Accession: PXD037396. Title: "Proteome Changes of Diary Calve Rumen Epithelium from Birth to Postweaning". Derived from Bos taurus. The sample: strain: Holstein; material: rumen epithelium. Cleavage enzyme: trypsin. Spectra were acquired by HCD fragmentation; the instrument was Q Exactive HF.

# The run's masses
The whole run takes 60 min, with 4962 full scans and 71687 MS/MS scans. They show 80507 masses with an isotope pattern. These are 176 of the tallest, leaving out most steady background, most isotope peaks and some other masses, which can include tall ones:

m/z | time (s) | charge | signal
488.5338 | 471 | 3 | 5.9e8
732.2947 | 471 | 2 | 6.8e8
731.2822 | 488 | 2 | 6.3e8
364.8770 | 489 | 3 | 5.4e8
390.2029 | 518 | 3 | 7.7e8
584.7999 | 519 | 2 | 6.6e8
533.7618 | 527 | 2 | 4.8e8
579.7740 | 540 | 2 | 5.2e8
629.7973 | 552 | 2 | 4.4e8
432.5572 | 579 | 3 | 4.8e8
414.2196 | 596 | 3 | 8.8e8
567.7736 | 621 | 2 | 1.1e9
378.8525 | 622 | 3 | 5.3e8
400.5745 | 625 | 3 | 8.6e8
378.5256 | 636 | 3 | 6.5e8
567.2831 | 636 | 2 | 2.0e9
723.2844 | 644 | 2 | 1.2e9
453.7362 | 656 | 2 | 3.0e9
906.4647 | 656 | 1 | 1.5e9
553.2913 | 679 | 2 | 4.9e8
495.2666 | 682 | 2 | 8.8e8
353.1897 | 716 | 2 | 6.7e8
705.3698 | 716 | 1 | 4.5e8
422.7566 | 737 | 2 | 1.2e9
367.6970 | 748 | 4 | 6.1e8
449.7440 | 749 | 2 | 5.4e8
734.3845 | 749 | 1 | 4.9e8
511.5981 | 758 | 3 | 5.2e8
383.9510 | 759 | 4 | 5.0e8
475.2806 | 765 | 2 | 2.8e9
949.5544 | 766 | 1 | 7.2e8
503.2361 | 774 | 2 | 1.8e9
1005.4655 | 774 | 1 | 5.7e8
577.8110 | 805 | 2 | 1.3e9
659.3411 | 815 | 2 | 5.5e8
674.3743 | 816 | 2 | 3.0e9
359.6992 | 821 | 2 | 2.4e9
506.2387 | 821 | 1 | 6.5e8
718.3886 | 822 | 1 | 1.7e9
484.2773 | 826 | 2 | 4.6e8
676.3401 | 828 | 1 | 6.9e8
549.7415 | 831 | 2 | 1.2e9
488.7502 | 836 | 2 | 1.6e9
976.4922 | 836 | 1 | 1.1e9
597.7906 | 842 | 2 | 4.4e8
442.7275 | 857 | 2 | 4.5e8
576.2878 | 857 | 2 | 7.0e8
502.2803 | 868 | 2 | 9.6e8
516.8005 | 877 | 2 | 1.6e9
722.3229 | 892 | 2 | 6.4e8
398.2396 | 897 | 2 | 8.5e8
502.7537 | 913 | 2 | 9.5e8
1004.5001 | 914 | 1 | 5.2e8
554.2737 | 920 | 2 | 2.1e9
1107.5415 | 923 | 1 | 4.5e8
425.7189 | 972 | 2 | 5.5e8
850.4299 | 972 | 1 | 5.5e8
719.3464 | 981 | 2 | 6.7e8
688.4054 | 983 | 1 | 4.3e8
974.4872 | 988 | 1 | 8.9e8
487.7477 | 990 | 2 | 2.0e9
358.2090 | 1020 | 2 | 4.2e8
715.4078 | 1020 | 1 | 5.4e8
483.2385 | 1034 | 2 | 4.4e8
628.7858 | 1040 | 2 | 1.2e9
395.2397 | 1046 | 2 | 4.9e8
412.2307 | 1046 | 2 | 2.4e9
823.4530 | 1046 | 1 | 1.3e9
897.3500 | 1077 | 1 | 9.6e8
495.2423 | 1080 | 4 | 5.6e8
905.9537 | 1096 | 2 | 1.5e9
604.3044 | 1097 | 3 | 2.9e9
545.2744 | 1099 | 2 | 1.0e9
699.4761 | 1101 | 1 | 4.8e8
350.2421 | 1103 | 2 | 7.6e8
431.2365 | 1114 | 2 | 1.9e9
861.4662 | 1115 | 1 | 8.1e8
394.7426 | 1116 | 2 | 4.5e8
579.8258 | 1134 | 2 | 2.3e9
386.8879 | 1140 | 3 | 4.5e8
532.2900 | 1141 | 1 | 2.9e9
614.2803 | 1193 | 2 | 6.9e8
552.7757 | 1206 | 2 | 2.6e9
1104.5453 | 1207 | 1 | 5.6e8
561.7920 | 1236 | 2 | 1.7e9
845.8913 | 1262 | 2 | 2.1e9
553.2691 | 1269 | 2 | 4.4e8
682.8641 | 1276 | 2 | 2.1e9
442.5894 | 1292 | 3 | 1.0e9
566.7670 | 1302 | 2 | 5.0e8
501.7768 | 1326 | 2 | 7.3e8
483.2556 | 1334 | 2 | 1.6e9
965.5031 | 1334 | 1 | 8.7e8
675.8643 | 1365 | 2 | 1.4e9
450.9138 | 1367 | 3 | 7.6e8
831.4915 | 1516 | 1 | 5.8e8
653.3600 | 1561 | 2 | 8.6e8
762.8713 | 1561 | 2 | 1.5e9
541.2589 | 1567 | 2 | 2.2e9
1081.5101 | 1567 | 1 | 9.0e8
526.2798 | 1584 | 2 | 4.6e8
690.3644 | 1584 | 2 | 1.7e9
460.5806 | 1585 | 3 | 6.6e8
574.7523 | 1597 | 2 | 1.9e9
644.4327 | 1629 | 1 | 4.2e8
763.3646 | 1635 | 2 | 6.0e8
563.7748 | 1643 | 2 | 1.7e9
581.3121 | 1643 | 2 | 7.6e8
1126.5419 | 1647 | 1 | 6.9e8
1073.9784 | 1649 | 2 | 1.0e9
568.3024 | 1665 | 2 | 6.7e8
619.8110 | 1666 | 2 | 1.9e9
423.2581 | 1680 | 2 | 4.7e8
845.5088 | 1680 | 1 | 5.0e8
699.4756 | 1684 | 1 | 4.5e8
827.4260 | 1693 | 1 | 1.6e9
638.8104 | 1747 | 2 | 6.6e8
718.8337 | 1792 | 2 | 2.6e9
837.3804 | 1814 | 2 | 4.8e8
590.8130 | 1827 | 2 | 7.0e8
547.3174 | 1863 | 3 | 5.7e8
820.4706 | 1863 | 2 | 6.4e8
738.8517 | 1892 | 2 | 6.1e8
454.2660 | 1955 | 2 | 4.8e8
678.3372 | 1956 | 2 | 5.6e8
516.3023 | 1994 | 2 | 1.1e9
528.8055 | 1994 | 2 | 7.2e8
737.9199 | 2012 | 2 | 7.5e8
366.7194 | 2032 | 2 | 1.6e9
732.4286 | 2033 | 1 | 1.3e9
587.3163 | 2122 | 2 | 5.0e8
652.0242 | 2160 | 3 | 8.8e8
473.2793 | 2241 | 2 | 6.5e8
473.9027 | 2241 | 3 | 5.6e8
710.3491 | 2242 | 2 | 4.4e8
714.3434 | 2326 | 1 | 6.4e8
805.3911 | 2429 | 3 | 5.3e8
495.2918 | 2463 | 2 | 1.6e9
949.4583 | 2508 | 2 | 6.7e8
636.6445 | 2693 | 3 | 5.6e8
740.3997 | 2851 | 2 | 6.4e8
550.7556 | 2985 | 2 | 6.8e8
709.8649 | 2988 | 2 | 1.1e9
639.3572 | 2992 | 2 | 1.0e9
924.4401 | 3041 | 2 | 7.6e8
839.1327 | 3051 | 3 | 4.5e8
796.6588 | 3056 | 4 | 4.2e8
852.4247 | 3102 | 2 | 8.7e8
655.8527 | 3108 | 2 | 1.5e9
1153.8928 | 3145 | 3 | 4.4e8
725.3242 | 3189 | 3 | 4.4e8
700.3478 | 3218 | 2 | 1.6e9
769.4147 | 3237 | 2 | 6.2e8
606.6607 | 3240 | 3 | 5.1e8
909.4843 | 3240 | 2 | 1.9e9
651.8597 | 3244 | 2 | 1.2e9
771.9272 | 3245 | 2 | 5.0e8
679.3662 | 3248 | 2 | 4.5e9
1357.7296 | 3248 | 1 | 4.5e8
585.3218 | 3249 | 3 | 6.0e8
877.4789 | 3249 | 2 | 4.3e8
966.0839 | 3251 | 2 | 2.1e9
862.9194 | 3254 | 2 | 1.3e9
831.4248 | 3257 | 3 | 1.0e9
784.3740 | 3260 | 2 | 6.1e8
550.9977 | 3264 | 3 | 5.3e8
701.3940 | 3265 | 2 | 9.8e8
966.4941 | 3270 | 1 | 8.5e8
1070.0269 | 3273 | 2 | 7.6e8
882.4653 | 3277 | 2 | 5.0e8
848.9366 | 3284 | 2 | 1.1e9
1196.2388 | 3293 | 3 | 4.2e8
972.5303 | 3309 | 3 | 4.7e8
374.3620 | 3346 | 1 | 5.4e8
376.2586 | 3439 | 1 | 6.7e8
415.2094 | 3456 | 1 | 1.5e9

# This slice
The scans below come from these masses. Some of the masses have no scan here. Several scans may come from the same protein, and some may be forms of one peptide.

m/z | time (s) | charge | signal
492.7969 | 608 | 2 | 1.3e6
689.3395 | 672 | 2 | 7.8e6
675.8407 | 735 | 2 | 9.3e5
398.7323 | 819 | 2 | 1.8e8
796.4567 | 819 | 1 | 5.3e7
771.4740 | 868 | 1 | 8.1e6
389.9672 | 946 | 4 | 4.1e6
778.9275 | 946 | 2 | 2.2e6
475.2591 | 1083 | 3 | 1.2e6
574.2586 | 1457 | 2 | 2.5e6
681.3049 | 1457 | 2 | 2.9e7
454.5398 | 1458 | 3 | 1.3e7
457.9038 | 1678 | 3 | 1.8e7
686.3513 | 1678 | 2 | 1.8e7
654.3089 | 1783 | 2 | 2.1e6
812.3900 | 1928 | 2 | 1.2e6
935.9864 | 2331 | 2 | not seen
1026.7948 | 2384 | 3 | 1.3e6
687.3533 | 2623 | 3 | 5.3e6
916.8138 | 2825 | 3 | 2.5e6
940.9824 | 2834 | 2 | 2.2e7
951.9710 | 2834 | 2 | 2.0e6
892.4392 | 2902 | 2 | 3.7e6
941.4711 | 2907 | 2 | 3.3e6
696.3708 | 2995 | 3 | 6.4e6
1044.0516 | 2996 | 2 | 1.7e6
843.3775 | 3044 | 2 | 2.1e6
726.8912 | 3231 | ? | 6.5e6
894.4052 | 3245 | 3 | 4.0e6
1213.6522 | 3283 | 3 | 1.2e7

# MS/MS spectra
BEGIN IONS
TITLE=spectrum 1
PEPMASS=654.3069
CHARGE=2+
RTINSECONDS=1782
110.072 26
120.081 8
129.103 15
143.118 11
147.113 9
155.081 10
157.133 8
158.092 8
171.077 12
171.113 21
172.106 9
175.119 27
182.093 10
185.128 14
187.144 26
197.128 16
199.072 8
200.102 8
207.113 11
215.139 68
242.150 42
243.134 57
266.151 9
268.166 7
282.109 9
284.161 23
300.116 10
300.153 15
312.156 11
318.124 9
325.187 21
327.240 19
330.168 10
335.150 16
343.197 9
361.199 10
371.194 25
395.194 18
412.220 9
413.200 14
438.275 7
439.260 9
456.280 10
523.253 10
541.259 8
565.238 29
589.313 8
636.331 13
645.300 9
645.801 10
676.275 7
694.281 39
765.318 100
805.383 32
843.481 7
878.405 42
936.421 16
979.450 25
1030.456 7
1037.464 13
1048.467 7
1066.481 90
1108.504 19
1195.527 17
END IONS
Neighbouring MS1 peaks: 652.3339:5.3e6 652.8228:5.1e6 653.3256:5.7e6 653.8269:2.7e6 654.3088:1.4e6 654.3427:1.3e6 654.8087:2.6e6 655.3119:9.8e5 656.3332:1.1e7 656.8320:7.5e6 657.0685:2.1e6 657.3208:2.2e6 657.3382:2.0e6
Interpreted peaks:
175.119 → y1
361.199 → y2
589.313 → y4
805.383 → y6
936.421 → y7
1037.464 → y8
1108.504 → y9
200.102 → b2
158.092 → y1-NH3
182.093 → b2-H2O
172.106 → a2
645.300 → precursor-H2O^2+
645.801 → precursor-NH3^2+
Rank 1: QAATMSEVEWR [0.99]
Protein: Signal recognition particle subunit SRP68 (SRP68, A0A3Q1LNK7)

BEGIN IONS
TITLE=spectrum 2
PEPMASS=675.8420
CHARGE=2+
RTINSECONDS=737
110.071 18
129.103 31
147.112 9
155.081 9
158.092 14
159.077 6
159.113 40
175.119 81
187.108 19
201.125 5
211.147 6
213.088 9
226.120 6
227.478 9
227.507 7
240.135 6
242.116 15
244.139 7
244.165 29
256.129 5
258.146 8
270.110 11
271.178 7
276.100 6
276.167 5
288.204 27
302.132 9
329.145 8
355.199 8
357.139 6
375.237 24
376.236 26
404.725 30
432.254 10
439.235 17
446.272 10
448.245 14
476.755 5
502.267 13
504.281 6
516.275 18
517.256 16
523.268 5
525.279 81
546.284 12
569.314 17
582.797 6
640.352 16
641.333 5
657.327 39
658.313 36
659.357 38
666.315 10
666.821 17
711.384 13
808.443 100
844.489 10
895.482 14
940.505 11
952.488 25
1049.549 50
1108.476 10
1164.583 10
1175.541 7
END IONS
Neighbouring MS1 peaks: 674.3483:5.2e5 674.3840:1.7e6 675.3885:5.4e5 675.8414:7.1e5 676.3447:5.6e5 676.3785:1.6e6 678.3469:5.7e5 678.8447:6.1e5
Interpreted peaks:
175.119 → y1
288.204 → y2
432.254 → y4
569.314 → y5
640.352 → y6
711.384 → y7
808.443 → y8
404.725 → y8^2+
895.482 → y9
448.245 → y9^2+
952.488 → y10
476.755 → y10^2+
1049.549 → y11
525.279 → y11^2+
1164.583 → y12
582.797 → y12^2+
187.108 → b2
302.132 → b3
158.092 → y1-NH3
271.178 → y2-NH3
439.235 → y9-H2O^2+
516.275 → y11-H2O^2+
159.113 → a2
155.081 → int(PG)
213.088 → int(DP)
240.135 → int(PAA)
242.116 → int(PGS)
256.129 → int(SPA)
258.146 → int(SGL)
270.110 → int(DPG)
357.139 → int(DPGS)
110.071 → imm. H
Rank 1: SVDPGSPAAHSGLR [0.99]
Protein: Na(+)/H(+) exchange regulatory cofactor NHE-RF (NHERF2, G3N1L5)

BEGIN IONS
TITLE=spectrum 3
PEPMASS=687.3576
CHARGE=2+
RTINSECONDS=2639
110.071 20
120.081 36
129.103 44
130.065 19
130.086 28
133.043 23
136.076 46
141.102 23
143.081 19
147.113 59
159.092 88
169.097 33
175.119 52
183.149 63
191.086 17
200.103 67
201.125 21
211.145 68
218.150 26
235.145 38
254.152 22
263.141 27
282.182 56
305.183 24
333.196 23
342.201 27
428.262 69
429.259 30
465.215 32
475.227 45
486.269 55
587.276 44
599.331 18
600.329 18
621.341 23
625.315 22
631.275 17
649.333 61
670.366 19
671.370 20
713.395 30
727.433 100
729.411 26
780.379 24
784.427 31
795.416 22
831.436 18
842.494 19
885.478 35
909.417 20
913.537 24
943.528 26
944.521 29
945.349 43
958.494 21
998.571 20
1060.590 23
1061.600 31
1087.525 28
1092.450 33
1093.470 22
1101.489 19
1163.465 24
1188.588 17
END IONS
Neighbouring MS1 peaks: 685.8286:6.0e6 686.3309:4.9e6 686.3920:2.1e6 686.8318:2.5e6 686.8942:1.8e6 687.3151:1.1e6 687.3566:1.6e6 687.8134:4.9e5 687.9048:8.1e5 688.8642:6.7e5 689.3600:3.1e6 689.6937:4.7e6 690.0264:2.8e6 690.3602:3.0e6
Interpreted peaks:
147.113 → y1
333.196 → y2
587.276 → b5
129.103 → y1-H2O
130.086 → y1-NH3
159.092 → imm. W
Rank 1: KN(deam)DVENILNWK [0.25]; else KNDVEN(deam)ILNWK [0.05]
Protein: Cytoplasmic aconitate hydratase (ACO1, Q0VCU1), if the peptide is right

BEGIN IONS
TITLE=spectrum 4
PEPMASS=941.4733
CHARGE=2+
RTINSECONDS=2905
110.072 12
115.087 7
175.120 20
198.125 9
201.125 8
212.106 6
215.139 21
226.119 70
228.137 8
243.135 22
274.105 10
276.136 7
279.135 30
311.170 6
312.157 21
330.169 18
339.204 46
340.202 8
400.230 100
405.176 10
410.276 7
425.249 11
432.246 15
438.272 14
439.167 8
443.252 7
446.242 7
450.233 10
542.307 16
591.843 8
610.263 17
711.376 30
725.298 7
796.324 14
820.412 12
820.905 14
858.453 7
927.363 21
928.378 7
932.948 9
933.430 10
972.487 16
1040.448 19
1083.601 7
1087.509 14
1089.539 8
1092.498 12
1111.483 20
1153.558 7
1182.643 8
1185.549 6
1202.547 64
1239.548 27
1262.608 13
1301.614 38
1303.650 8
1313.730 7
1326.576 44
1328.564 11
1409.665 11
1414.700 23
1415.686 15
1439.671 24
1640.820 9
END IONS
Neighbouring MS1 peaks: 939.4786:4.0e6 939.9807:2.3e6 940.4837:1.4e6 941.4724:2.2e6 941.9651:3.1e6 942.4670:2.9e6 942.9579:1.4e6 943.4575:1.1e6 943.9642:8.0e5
Interpreted peaks:
175.120 → y1
400.230 → y3
711.376 → y6
858.453 → y7
972.487 → y8
1087.509 → y9
1202.547 → y10
1301.614 → y11
1414.700 → y12
820.412 → y14^2+
243.135 → b2
450.233 → b4-H2O
1153.558 → b10-H2O
215.139 → a2
932.948 → precursor-NH3^2+
312.157 → int(PVD)
339.204 → int(LPQ)
438.272 → int(PQLV)
Rank 1: ELPQLVN(deam)DNFPVDPQR [0.99]
Protein: S-formylglutathione hydrolase (ESD, Q08E20)

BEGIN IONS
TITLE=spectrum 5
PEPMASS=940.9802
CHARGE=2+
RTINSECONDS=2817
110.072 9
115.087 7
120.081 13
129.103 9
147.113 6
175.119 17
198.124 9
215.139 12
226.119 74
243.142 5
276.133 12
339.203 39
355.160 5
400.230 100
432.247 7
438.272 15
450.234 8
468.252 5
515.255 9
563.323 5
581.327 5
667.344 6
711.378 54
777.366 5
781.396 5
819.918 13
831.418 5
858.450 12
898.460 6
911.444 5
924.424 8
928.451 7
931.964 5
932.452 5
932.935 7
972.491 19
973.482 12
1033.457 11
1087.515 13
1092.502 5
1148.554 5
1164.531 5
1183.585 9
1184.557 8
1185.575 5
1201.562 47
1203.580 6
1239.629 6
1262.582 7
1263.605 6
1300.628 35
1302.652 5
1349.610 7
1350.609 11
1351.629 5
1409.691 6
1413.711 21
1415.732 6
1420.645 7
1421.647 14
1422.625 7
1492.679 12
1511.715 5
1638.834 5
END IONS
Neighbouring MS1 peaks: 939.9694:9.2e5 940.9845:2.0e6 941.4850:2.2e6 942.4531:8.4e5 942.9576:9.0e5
Compared with scan 4, this peptide measures about 0.99 Da lighter. Recurring here: scan 4's y1, y3, y6, y7, y8 and y9. Moved by the same mass, divided by the ion's charge: that scan's y10 to 1201.562, y11 to 1300.628, y12 to 1413.711, y14^2+ to 819.918.
Interpreted peaks:
175.119 → y1
400.230 → y3
515.255 → y4
711.378 → y6
858.450 → y7
972.491 → y8
1087.515 → y9
1201.562 → y10
1300.628 → y11
1413.711 → y12
1638.834 → y14
819.918 → y14^2+
581.327 → b5
450.234 → b4-H2O
563.323 → b5-H2O
215.139 → a2
931.964 → precursor-H2O^2+
198.124 → int(PQ-CO)
226.119 → int(PQ)
339.203 → int(LPQ)
438.272 → int(PQLV)
667.344 → int(PQLVND)
120.081 → imm. F
Rank 1: ELPQLVNDNFPVDPQR [0.99]
Protein: S-formylglutathione hydrolase (ESD, Q08E20)

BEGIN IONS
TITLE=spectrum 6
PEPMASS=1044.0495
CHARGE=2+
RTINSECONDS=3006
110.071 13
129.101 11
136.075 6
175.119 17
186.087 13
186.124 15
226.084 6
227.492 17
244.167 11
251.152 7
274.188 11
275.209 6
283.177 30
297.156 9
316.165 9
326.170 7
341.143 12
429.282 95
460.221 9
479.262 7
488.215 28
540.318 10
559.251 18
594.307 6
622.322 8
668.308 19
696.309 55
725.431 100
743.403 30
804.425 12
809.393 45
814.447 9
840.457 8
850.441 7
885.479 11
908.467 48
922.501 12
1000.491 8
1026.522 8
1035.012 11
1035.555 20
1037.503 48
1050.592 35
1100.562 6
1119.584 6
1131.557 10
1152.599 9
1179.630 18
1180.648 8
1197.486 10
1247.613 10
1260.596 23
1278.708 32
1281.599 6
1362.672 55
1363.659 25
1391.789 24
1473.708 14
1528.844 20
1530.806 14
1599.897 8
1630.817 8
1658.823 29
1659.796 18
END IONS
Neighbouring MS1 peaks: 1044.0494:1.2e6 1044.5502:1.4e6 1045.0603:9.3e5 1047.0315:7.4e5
Interpreted peaks:
275.209 → y2
429.282 → y4
725.431 → y7
840.457 → y8
1050.592 → y10
1179.630 → y11
1278.708 → y12
1391.789 → y13
1528.844 → y14
1599.897 → y15
922.501 → y17^2+
341.143 → b3
488.215 → b4
559.251 → b5
696.309 → b6
809.393 → b7
908.467 → b8
1037.503 → b9
1362.672 → b12
1658.823 → b15
129.101 → y1-H2O
540.318 → y5-NH3
226.084 → b2-H2O
460.221 → a4
1630.817 → a15
186.124 → int(GK)
251.152 → int(HL)
283.177 → int(PGK)
297.156 → int(PAQ)
316.165 → int(PFA)
326.170 → int(VEP)
479.262 → int(HLVE)
622.322 → int(PLDPAQ)
110.071 → imm. H
Rank 1: (ac)-SNPFAHLVEPLDPAQPGKK [0.99]
Protein: Cytoplasmic aconitate hydratase (ACO1, Q0VCU1)

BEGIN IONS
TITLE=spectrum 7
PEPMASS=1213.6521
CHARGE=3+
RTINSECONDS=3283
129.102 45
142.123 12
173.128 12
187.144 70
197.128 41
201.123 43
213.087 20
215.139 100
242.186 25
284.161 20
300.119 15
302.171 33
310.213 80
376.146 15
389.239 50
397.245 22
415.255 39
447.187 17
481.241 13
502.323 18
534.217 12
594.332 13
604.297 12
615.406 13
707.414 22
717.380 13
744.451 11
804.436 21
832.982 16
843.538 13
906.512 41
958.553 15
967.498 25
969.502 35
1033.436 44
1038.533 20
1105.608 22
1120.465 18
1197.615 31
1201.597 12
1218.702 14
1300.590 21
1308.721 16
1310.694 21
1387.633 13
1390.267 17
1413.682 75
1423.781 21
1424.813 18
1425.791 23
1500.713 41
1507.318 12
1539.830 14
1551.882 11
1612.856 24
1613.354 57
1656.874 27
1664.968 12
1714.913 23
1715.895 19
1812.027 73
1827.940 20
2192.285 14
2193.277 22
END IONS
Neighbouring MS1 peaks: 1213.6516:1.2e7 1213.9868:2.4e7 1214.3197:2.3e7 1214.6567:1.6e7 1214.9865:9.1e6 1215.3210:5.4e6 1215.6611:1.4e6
Interpreted peaks:
389.239 → y3
502.323 → y4
615.406 → y5
744.451 → y6
958.553 → y8
1105.608 → y9
1218.702 → y10
1812.027 → y16
906.512 → y16^2+
2192.285 → y20
1612.856 → y30^2+
215.139 → b2
415.255 → b4
1827.940 → b18
197.128 → b2-H2O
310.213 → b3-H2O
397.245 → b4-H2O
187.144 → a2
284.161 → int(TIS-H2O)
300.119 → int(SPD)
302.171 → int(TIS)
447.187 → int(PDYA)
481.241 → int(PPNAT)
1613.354 → y30^2+ iso1
2193.277 → y20 iso1
Rank 1: LTISPDYAYGATGHPGIIPPNATLIFDVELLKLE [0.90]
Protein: Peptidyl-prolyl cis-trans isomerase FKBP1A (FKBP1A, P18203)

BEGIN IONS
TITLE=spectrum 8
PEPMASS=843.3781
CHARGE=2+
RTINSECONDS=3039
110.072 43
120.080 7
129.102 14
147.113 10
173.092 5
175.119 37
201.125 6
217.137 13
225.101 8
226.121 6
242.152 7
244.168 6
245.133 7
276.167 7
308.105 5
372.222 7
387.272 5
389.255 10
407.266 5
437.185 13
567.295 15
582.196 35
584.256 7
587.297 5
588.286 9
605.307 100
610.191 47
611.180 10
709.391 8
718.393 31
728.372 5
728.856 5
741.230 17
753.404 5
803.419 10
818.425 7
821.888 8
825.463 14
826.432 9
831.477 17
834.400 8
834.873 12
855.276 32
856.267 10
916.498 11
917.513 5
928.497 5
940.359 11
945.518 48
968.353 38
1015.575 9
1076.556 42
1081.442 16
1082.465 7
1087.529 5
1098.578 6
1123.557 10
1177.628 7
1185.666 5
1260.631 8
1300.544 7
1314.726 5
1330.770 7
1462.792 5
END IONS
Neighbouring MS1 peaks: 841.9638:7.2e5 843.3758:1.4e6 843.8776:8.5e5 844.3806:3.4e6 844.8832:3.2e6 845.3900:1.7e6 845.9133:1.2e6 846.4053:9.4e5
Interpreted peaks:
175.119 → y1
276.167 → y2
605.307 → y5
718.393 → y6
831.477 → y7
945.518 → y8
1076.556 → y9
610.191 → b5
741.230 → b6
855.276 → b7
968.353 → b8
1081.442 → b9
587.297 → y5-H2O
588.286 → y5-NH3
928.497 → y8-NH3
582.196 → a5
940.359 → a8
110.072 → imm. H
Rank 1: C(pyrocam)VDDHMNLIPTMTR [0.70]
Protein: Protein FAM136A (FAM136A, Q2HJI3), if the peptide is right

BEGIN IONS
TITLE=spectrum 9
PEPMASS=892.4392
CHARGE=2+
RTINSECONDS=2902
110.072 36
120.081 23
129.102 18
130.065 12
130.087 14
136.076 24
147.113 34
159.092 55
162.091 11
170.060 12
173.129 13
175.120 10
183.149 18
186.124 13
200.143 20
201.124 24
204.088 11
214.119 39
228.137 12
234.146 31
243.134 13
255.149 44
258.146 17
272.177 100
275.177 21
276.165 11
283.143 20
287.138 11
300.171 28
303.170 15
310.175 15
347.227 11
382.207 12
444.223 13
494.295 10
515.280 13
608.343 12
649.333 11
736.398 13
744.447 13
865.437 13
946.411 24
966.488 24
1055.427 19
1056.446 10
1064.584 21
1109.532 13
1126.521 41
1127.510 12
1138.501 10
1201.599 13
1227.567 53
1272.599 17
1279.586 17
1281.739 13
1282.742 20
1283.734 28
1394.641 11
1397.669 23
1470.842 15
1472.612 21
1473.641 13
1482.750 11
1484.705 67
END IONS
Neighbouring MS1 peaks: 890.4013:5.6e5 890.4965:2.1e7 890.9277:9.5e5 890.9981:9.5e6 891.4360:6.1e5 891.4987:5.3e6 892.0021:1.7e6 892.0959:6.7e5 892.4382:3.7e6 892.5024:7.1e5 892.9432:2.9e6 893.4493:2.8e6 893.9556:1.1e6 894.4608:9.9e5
Interpreted peaks:
147.113 → y1
234.146 → y2
347.227 → y3
494.295 → y4
608.343 → y5
736.398 → y6
865.437 → y7
966.488 → y8
1126.521 → y9
1227.567 → y10
1397.669 → y12
1484.705 → y13
300.171 → b2
444.223 → b4
129.102 → y1-H2O
130.087 → y1-NH3
272.177 → a2
173.129 → int(LS-CO)
201.124 → int(LS)
258.146 → int(LSG)
120.081 → imm. F
159.092 → imm. W
Rank 1: WLSGLTC(cam)TEQNFISK [0.99]
Protein: S-formylglutathione hydrolase (ESD, Q08E20)

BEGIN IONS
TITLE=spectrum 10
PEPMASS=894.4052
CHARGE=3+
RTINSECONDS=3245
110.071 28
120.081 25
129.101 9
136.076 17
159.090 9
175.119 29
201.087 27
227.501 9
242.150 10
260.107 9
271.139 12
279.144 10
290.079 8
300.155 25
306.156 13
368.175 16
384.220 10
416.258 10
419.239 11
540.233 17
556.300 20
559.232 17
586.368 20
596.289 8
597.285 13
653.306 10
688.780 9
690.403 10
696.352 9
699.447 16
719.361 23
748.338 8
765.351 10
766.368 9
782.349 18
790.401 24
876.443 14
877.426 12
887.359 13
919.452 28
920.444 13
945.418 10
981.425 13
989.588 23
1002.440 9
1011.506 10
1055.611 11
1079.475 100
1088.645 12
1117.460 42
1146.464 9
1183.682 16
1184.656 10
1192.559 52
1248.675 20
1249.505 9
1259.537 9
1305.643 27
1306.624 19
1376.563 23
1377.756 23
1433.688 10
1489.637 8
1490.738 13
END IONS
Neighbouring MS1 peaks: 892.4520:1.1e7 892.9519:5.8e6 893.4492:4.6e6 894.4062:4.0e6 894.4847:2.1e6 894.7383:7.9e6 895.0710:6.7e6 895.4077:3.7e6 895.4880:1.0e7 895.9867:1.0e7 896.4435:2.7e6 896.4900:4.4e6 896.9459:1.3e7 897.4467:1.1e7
Interpreted peaks:
175.119 → y1
306.156 → y2
419.239 → y3
556.300 → y4
719.361 → y5
790.401 → y6
919.452 → y7
1079.475 → y8
1192.559 → y9
1305.643 → y10
1433.688 → y11
368.175 → b3
540.233 → b5
653.306 → b6
782.349 → b7
945.418 → b8
1002.440 → b9
1117.460 → b10
559.232 → b10^2+
1376.563 → b12
688.780 → b12^2+
1489.637 → b13
201.087 → int(EA)
242.150 → int(QL)
260.107 → int(MQ)
290.079 → int(C(cam)E)
300.155 → int(GIE)
110.071 → imm. H
136.076 → imm. Y
Rank 1: MVHN(deam)GIEYGDMQLIC(cam)EAYHLMR [0.95]
Protein: 6-phosphogluconate dehydrogenase, decarboxylating (PGD, A0A3S5ZPM3)

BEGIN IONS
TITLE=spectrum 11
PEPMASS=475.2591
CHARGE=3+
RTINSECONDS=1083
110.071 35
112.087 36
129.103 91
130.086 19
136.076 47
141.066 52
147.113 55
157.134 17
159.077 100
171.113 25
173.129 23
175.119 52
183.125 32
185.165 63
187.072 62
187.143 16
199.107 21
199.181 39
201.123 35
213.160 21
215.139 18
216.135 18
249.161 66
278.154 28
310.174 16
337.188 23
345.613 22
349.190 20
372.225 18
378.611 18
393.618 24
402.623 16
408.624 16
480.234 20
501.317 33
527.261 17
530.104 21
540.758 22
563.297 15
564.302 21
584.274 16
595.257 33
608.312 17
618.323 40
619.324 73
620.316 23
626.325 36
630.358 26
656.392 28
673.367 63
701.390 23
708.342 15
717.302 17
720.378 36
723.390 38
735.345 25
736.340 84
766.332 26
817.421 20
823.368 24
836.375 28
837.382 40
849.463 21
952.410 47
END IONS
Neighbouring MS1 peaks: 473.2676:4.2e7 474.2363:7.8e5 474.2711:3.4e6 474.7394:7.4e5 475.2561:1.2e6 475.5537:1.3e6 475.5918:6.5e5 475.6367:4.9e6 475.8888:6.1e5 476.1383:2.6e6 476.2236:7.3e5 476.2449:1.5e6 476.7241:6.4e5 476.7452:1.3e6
Interpreted peaks:
175.119 → y1
501.317 → y5
630.358 → y6
701.390 → y7
626.325 → b6
723.390 → b7
608.312 → b6-H2O
112.087 → imm. R-NH3
Rank 1: RVEPGSPAEAAALR [0.75]
Protein: Na(+)/H(+) exchange regulatory cofactor NHE-RF (NHERF2, G3N1L5), if the peptide is right

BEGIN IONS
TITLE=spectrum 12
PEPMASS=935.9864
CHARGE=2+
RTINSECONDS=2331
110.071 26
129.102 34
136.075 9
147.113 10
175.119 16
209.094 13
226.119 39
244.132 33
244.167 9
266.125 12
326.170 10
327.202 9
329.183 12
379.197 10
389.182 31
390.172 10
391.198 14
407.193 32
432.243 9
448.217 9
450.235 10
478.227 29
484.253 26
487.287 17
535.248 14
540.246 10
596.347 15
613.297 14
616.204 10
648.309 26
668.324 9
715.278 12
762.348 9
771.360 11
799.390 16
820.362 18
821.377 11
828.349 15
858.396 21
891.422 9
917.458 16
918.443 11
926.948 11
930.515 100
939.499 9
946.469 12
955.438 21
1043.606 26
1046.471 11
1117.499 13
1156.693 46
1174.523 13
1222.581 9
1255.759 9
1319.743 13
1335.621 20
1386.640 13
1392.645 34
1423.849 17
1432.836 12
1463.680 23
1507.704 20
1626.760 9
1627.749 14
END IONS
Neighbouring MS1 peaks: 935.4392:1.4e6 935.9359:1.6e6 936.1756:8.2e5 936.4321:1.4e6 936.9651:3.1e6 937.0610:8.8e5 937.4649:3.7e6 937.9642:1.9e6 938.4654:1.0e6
Interpreted peaks:
175.119 → y1
930.515 → y8
1043.606 → y9
1156.693 → y10
1255.759 → y11
1423.849 → y13
616.204 → b6
715.278 → b7
828.349 → b8
Rank 1: DGDC(cam)PAVLIPSKPFAQR [0.90]
Protein: Choline transporter-like protein 2 (SLC44A2, A5D7H3)

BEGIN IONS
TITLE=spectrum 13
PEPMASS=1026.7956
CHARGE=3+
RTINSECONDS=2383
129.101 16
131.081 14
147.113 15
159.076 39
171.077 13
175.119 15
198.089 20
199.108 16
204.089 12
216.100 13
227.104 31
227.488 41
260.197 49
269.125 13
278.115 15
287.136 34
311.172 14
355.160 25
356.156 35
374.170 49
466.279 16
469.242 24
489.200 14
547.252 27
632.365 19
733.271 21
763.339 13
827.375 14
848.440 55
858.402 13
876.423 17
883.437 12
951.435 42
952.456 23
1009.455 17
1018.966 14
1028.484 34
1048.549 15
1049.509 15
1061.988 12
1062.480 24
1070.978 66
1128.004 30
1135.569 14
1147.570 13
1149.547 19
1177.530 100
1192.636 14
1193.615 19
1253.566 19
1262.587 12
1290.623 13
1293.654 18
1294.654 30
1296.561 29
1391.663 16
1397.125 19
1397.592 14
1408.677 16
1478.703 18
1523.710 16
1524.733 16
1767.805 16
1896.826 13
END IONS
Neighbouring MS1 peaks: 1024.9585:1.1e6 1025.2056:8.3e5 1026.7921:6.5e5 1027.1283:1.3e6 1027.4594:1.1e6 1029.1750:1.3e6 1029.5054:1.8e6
Interpreted peaks:
147.113 → y1
260.197 → y2
632.365 → y5
848.440 → y7
1048.549 → y9
1135.569 → y10
1293.654 → y12
1408.677 → y13
1523.710 → y14
1767.805 → y16
1896.826 → y17
1070.978 → y19^2+
1128.004 → y20^2+
1296.561 → y23^2+
159.076 → b2
287.136 → b3
374.170 → b4
129.101 → y1-H2O
1391.663 → y13-NH3
1061.988 → y19-H2O^2+
1062.480 → y19-NH3^2+
269.125 → b3-H2O
356.156 → b4-H2O
469.242 → b5-H2O
131.081 → a2
198.089 → int(QS-H2O)
216.100 → int(QS)
278.115 → int(YN)
489.200 → int(PFED)
733.271 → int(PFEDED)
Rank 1: SAQSLSSYNPFEDEDDTGSTVSEKEDIK [0.99]
Protein: Protein kinase C and casein kinase substrate in neurons 2 (PACSIN2, Q1RMR9)

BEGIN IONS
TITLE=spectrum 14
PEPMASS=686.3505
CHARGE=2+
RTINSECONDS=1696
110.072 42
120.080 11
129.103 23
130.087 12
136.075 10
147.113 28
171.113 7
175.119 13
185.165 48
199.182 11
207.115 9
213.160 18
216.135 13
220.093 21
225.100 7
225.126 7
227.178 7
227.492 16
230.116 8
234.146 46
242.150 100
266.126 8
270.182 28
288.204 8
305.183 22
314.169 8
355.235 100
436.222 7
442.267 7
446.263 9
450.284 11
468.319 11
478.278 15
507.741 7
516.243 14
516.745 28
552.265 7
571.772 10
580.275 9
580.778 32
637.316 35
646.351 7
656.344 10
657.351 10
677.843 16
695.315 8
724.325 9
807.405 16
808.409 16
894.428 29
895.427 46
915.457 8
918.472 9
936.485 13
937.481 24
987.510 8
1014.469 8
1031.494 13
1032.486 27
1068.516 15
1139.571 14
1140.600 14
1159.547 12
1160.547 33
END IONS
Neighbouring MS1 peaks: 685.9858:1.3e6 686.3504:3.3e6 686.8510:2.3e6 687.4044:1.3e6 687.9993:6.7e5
Interpreted peaks:
147.113 → y1
234.146 → y2
305.183 → y3
436.222 → y4
807.405 → y7
894.428 → y8
1031.494 → y9
516.243 → y9^2+
1159.547 → y11
580.275 → y11^2+
213.160 → b2
270.182 → b3
478.278 → b5
936.485 → b9
129.103 → y1-H2O
130.087 → y1-NH3
216.135 → y2-H2O
1014.469 → y9-NH3
918.472 → b9-H2O
185.165 → a2
450.284 → a5
677.843 → precursor-NH3^2+
242.150 → int(LGA)
266.126 → int(GAH)
110.072 → imm. H
808.409 → y7 iso1
Rank 1: VLGAHSLEEMASK [0.99]
Protein: 6-phosphogluconate dehydrogenase, decarboxylating (PGD, A0A3S5ZPM3)

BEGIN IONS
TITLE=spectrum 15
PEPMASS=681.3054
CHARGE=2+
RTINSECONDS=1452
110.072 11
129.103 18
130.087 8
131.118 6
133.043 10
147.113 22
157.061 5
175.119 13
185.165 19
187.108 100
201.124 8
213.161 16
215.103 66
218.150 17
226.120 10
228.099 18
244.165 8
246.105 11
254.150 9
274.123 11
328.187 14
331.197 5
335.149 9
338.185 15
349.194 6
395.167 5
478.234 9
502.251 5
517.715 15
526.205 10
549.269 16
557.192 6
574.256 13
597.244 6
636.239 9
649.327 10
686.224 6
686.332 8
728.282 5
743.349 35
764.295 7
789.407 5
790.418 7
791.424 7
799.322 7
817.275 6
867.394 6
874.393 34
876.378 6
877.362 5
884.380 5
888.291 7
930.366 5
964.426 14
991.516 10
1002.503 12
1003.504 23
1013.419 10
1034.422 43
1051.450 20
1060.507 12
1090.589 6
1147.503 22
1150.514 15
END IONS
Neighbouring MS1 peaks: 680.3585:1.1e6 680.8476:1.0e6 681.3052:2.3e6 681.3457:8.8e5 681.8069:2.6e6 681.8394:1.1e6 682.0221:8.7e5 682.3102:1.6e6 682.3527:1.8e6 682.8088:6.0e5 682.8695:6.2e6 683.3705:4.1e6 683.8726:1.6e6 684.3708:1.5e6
Interpreted peaks:
147.113 → y1
218.150 → y2
349.194 → y3
478.234 → y4
549.269 → y5
686.332 → y6
743.349 → y7
874.393 → y8
1034.422 → y9
517.715 → y9^2+
1147.503 → y10
574.256 → y10^2+
215.103 → b2
328.187 → b3
884.380 → b8
1013.419 → b9
129.103 → y1-H2O
130.087 → y1-NH3
201.124 → y2-NH3
187.108 → a2
185.165 → int(VL-CO)
213.161 → int(VL)
274.123 → int(LC(cam))
395.167 → int(GHAE)
110.072 → imm. H
133.043 → imm. C(cam)
Rank 1: DVLC(cam)MGHAEMAK [0.99]
Protein: 6-phosphogluconate dehydrogenase, decarboxylating (PGD, A0A3S5ZPM3)

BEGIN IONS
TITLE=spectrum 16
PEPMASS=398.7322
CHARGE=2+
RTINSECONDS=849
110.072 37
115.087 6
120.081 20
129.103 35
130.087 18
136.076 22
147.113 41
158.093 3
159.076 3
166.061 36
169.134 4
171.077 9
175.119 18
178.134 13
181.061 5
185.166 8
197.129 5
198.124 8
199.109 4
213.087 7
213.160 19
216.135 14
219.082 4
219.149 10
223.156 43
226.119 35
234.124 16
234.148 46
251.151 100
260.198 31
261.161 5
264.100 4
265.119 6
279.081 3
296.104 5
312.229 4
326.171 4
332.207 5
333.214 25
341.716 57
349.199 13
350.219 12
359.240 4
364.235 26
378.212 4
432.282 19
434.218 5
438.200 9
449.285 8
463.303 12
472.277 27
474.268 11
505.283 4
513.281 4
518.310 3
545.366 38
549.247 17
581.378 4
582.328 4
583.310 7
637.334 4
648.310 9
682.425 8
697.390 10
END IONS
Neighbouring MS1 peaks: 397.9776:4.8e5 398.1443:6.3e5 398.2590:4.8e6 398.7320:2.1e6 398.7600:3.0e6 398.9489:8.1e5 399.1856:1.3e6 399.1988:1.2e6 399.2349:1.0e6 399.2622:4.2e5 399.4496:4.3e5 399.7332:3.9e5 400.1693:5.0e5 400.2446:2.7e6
Interpreted peaks:
147.113 → y1
260.198 → y2
472.277 → y4
697.390 → y6
349.199 → y6^2+
197.129 → b2
129.103 → y1-H2O
130.087 → y1-NH3
582.328 → y5-H2O
583.310 → y5-NH3
169.134 → a2
Rank 1: VPQDPLK [0.98]
Protein: IQ motif and ubiquitin domain containing (IQUB, F1MSL8)

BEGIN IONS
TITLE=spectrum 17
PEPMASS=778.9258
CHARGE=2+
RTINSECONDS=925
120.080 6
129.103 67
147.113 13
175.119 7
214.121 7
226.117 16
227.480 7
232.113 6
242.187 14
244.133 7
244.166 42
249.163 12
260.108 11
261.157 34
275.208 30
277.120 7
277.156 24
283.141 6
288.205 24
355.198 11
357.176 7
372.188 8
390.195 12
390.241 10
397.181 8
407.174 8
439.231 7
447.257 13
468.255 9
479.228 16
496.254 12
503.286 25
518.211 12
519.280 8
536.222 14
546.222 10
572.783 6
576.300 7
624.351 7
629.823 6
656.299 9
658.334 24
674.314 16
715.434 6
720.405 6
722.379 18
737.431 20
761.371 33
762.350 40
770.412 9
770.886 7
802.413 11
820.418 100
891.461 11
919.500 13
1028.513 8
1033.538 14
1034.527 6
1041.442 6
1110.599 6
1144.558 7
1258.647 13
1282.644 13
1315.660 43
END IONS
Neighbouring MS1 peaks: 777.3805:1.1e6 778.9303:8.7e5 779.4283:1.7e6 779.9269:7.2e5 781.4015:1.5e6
Interpreted peaks:
147.113 → y1
275.208 → y2
390.241 → y3
447.257 → y4
576.300 → y5
820.418 → y7
919.500 → y8
1033.538 → y9
1258.647 → y11
629.823 → y11^2+
1315.660 → y12
658.334 → y12^2+
722.379 → y13^2+
242.187 → b2
737.431 → b7
1110.599 → b10
1282.644 → b12
129.103 → y1-H2O
802.413 → y7-H2O
1144.558 → y10-NH3
572.783 → y10-NH3^2+
720.405 → b7-NH3
770.412 → precursor-NH3^2+
214.121 → int(NV)
226.117 → int(PQ)
277.120 → int(FE)
283.141 → int(GPQ)
397.181 → int(GPQN)
439.231 → int(PQNV)
546.222 → int(PFEGD)
674.314 → int(PFEGDK)
120.080 → imm. F
Rank 1: LKGPQNVPFEGDKK [0.99]
Protein: 6-phosphogluconate dehydrogenase, decarboxylating (PGD, A0A3S5ZPM3)

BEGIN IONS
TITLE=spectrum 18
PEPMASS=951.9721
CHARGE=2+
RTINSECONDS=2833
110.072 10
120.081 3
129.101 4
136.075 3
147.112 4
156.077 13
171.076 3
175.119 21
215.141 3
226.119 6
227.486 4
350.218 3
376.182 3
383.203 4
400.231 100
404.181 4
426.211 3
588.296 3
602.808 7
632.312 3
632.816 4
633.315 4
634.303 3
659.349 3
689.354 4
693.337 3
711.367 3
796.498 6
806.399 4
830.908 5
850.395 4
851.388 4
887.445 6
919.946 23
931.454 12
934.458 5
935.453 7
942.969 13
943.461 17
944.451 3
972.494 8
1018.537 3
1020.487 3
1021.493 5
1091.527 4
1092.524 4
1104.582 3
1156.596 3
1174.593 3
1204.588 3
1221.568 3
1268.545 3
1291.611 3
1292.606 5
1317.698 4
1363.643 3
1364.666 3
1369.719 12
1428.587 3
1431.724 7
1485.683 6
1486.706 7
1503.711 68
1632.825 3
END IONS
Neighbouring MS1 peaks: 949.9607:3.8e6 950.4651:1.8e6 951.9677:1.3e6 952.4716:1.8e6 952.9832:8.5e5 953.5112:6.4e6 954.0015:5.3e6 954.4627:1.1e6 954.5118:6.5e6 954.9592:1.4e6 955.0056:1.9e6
Interpreted peaks: no assignments
Rank 1: none found

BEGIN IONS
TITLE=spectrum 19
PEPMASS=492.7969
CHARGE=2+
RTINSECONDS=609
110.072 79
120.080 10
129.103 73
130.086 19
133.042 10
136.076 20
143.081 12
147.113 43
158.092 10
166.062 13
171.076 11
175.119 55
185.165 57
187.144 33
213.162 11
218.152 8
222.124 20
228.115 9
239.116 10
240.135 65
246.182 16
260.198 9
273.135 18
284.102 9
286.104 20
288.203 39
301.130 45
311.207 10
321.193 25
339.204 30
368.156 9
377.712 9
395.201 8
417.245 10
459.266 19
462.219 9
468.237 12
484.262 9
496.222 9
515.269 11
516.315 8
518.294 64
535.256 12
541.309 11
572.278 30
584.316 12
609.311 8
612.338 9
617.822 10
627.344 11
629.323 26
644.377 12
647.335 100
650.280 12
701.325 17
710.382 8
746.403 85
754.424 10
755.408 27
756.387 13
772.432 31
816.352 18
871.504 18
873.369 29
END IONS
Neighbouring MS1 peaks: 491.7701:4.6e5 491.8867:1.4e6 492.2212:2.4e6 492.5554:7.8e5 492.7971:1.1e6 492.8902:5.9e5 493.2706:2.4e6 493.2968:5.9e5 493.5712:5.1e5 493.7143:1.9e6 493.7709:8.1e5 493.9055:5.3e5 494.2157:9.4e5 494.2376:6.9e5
Interpreted peaks:
147.113 → y1
260.198 → y2
516.315 → y4
644.377 → y5
772.432 → y6
871.504 → y7
213.162 → b2
129.103 → y1-H2O
130.086 → y1-NH3
627.344 → y5-NH3
755.408 → y6-NH3
185.165 → a2
Rank 1: IVQQQQLK [0.99]
Protein: Methylthioribose-1-phosphate isomerase (MRI1, A0AAA9TM77)

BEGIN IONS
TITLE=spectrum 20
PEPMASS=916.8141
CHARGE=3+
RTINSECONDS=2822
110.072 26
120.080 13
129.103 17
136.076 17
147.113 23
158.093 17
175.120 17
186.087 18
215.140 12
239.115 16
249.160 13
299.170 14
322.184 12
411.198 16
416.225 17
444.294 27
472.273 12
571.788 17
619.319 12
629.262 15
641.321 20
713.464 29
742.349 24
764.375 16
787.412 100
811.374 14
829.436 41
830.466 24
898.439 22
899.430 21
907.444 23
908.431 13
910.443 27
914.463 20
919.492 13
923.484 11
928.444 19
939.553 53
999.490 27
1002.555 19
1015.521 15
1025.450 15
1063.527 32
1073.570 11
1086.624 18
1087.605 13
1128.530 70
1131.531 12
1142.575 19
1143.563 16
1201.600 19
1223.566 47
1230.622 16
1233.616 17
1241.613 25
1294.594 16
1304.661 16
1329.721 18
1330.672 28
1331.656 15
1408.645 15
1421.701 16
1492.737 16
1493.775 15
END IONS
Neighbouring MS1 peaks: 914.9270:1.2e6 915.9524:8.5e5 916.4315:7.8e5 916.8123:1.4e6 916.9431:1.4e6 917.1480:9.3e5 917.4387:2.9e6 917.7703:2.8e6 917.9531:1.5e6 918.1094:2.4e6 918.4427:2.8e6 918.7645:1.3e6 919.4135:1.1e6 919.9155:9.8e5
Interpreted peaks:
147.113 → y1
713.464 → y6
939.553 → y8
1086.624 → y9
1329.721 → y11
186.087 → b2
299.170 → b3
914.463 → b8
1142.575 → b10
571.788 → b10^2+
129.103 → y1-H2O
619.319 → b11-H2O^2+
158.093 → a2
120.080 → imm. F
136.076 → imm. Y
Rank 1: NALKQETEVELYNEFPEPIKLDK via the M+1 peak [0.85]; else NALKQETEVELYN(deam)EFPEPIKLDK [0.05]
Protein: Ras-related protein Rab-7a (RAB7A, Q3T0F5)

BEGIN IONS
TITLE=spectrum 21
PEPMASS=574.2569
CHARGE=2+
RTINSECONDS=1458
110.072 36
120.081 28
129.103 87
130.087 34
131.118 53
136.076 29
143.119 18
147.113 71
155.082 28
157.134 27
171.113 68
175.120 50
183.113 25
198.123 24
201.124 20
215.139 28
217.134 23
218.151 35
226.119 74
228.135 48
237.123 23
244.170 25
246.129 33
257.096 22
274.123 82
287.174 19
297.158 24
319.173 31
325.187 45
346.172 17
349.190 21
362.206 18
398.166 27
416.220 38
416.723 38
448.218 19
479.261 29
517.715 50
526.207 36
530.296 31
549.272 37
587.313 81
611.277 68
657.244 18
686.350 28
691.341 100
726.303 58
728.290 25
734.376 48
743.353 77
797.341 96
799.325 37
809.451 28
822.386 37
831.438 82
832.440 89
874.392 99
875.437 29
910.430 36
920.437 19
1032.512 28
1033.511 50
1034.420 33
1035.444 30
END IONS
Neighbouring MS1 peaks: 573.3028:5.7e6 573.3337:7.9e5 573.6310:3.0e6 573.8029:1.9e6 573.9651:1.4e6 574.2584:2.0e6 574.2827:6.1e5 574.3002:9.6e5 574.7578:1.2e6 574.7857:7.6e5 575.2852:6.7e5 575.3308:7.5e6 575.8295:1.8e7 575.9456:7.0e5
Relative to scan 15, this peptide measures about 214.10 Da lighter. The two peak together, so the shorter may have broken off the longer in the ion source. Recurring here: scan 15's y1, y2, y3, y5, y7, y8, y9 and y9^2+. Moved by the same mass: that scan's b9 to 799.325 (b7 here).
Interpreted peaks:
147.113 → y1
218.151 → y2
349.190 → y3
549.272 → y5
743.353 → y7
874.392 → y8
1034.420 → y9
517.715 → y9^2+
274.123 → b2
799.325 → b7
129.103 → y1-H2O
130.087 → y1-NH3
201.124 → y2-NH3
246.129 → a2
110.072 → imm. H
Rank 1: LC(cam)MGHAEMAK [0.99]
Protein: 6-phosphogluconate dehydrogenase, decarboxylating (PGD, A0A3S5ZPM3)

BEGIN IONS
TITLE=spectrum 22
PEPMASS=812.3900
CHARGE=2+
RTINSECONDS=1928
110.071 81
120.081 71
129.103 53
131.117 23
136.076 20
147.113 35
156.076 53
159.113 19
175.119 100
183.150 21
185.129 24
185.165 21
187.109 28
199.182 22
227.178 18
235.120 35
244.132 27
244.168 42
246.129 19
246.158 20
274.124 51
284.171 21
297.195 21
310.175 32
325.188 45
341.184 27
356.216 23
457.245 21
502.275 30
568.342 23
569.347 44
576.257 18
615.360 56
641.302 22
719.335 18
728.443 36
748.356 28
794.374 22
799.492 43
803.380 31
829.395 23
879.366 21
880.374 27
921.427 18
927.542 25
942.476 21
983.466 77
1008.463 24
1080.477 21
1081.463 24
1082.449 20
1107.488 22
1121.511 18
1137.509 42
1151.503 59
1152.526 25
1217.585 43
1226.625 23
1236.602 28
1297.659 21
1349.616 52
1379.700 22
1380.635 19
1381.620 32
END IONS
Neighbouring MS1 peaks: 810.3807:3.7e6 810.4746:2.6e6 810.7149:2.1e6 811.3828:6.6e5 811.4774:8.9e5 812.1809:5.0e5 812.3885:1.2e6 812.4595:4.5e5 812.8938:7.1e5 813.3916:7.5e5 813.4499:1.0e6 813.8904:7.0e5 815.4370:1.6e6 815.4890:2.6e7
Interpreted peaks:
147.113 → y1
284.171 → y2
983.466 → y7
1217.585 → y9
1380.635 → y10
719.335 → y11^2+
187.109 → b2
244.132 → b3
641.302 → b6
129.103 → y1-H2O
159.113 → a2
803.380 → precursor-H2O^2+
110.071 → imm. H
136.076 → imm. Y
Rank 1: SVGYPHPEWTWHK [0.99]
Protein: Neuroplastin (NPTN, A0A3Q1LL79)

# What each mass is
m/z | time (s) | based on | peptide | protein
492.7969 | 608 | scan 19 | IVQQQQLK | MRI1
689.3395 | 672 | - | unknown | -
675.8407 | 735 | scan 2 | SVDPGSPAAHSGLR | NHERF2
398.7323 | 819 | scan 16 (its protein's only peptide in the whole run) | VPQDPLK | IQUB (rests on one peptide)
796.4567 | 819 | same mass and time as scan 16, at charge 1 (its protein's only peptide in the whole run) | VPQDPLK | IQUB (rests on one peptide)
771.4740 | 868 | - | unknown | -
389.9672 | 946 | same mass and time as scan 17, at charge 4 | LKGPQNVPFEGDKK | PGD
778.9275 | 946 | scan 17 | LKGPQNVPFEGDKK | PGD
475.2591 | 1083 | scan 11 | RVEPGSPAEAAALR (uncertain) | NHERF2, if the peptide is right
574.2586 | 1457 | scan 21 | LC(cam)MGHAEMAK | PGD
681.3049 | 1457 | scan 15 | DVLC(cam)MGHAEMAK | PGD
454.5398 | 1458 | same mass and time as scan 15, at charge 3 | DVLC(cam)MGHAEMAK | PGD
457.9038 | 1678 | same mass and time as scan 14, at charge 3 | VLGAHSLEEMASK | PGD
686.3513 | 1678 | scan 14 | VLGAHSLEEMASK | PGD
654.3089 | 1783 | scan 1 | QAATMSEVEWR | SRP68
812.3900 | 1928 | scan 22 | SVGYPHPEWTWHK | NPTN
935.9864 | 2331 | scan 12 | DGDC(cam)PAVLIPSKPFAQR | SLC44A2
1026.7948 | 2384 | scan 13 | SAQSLSSYNPFEDEDDTGSTVSEKEDIK | PACSIN2
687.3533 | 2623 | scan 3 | KN(deam)DVENILNWK (only a guess) | ACO1, if the peptide is right
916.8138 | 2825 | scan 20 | NALKQETEVELYNEFPEPIKLDK via the M+1 peak | RAB7A
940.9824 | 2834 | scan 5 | ELPQLVNDNFPVDPQR | ESD
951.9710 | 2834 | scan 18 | unknown | -
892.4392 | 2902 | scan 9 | WLSGLTC(cam)TEQNFISK | ESD
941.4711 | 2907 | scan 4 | ELPQLVN(deam)DNFPVDPQR | ESD
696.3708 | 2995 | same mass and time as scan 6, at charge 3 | (ac)-SNPFAHLVEPLDPAQPGKK | ACO1
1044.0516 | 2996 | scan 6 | (ac)-SNPFAHLVEPLDPAQPGKK | ACO1
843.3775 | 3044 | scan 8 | C(pyrocam)VDDHMNLIPTMTR (uncertain) | FAM136A, if the peptide is right
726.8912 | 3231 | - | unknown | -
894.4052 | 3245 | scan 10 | MVHN(deam)GIEYGDMQLIC(cam)EAYHLMR | PGD
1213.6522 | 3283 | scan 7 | LTISPDYAYGATGHPGIIPPNATLIFDVELLKLE | FKBP1A

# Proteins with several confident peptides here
- Scans 4, 5 and 9: 2 peptides of S-formylglutathione hydrolase (ESD, Q08E20). These scans cover residues 50-64 and 127-142 of its 282 residues.
- Scans 10, 14, 15, 17 and 21: 5 peptides of 6-phosphogluconate dehydrogenase, decarboxylating (PGD, A0A3S5ZPM3). These scans cover residues 128-140, 261-294 and 380-393 of its 559 residues.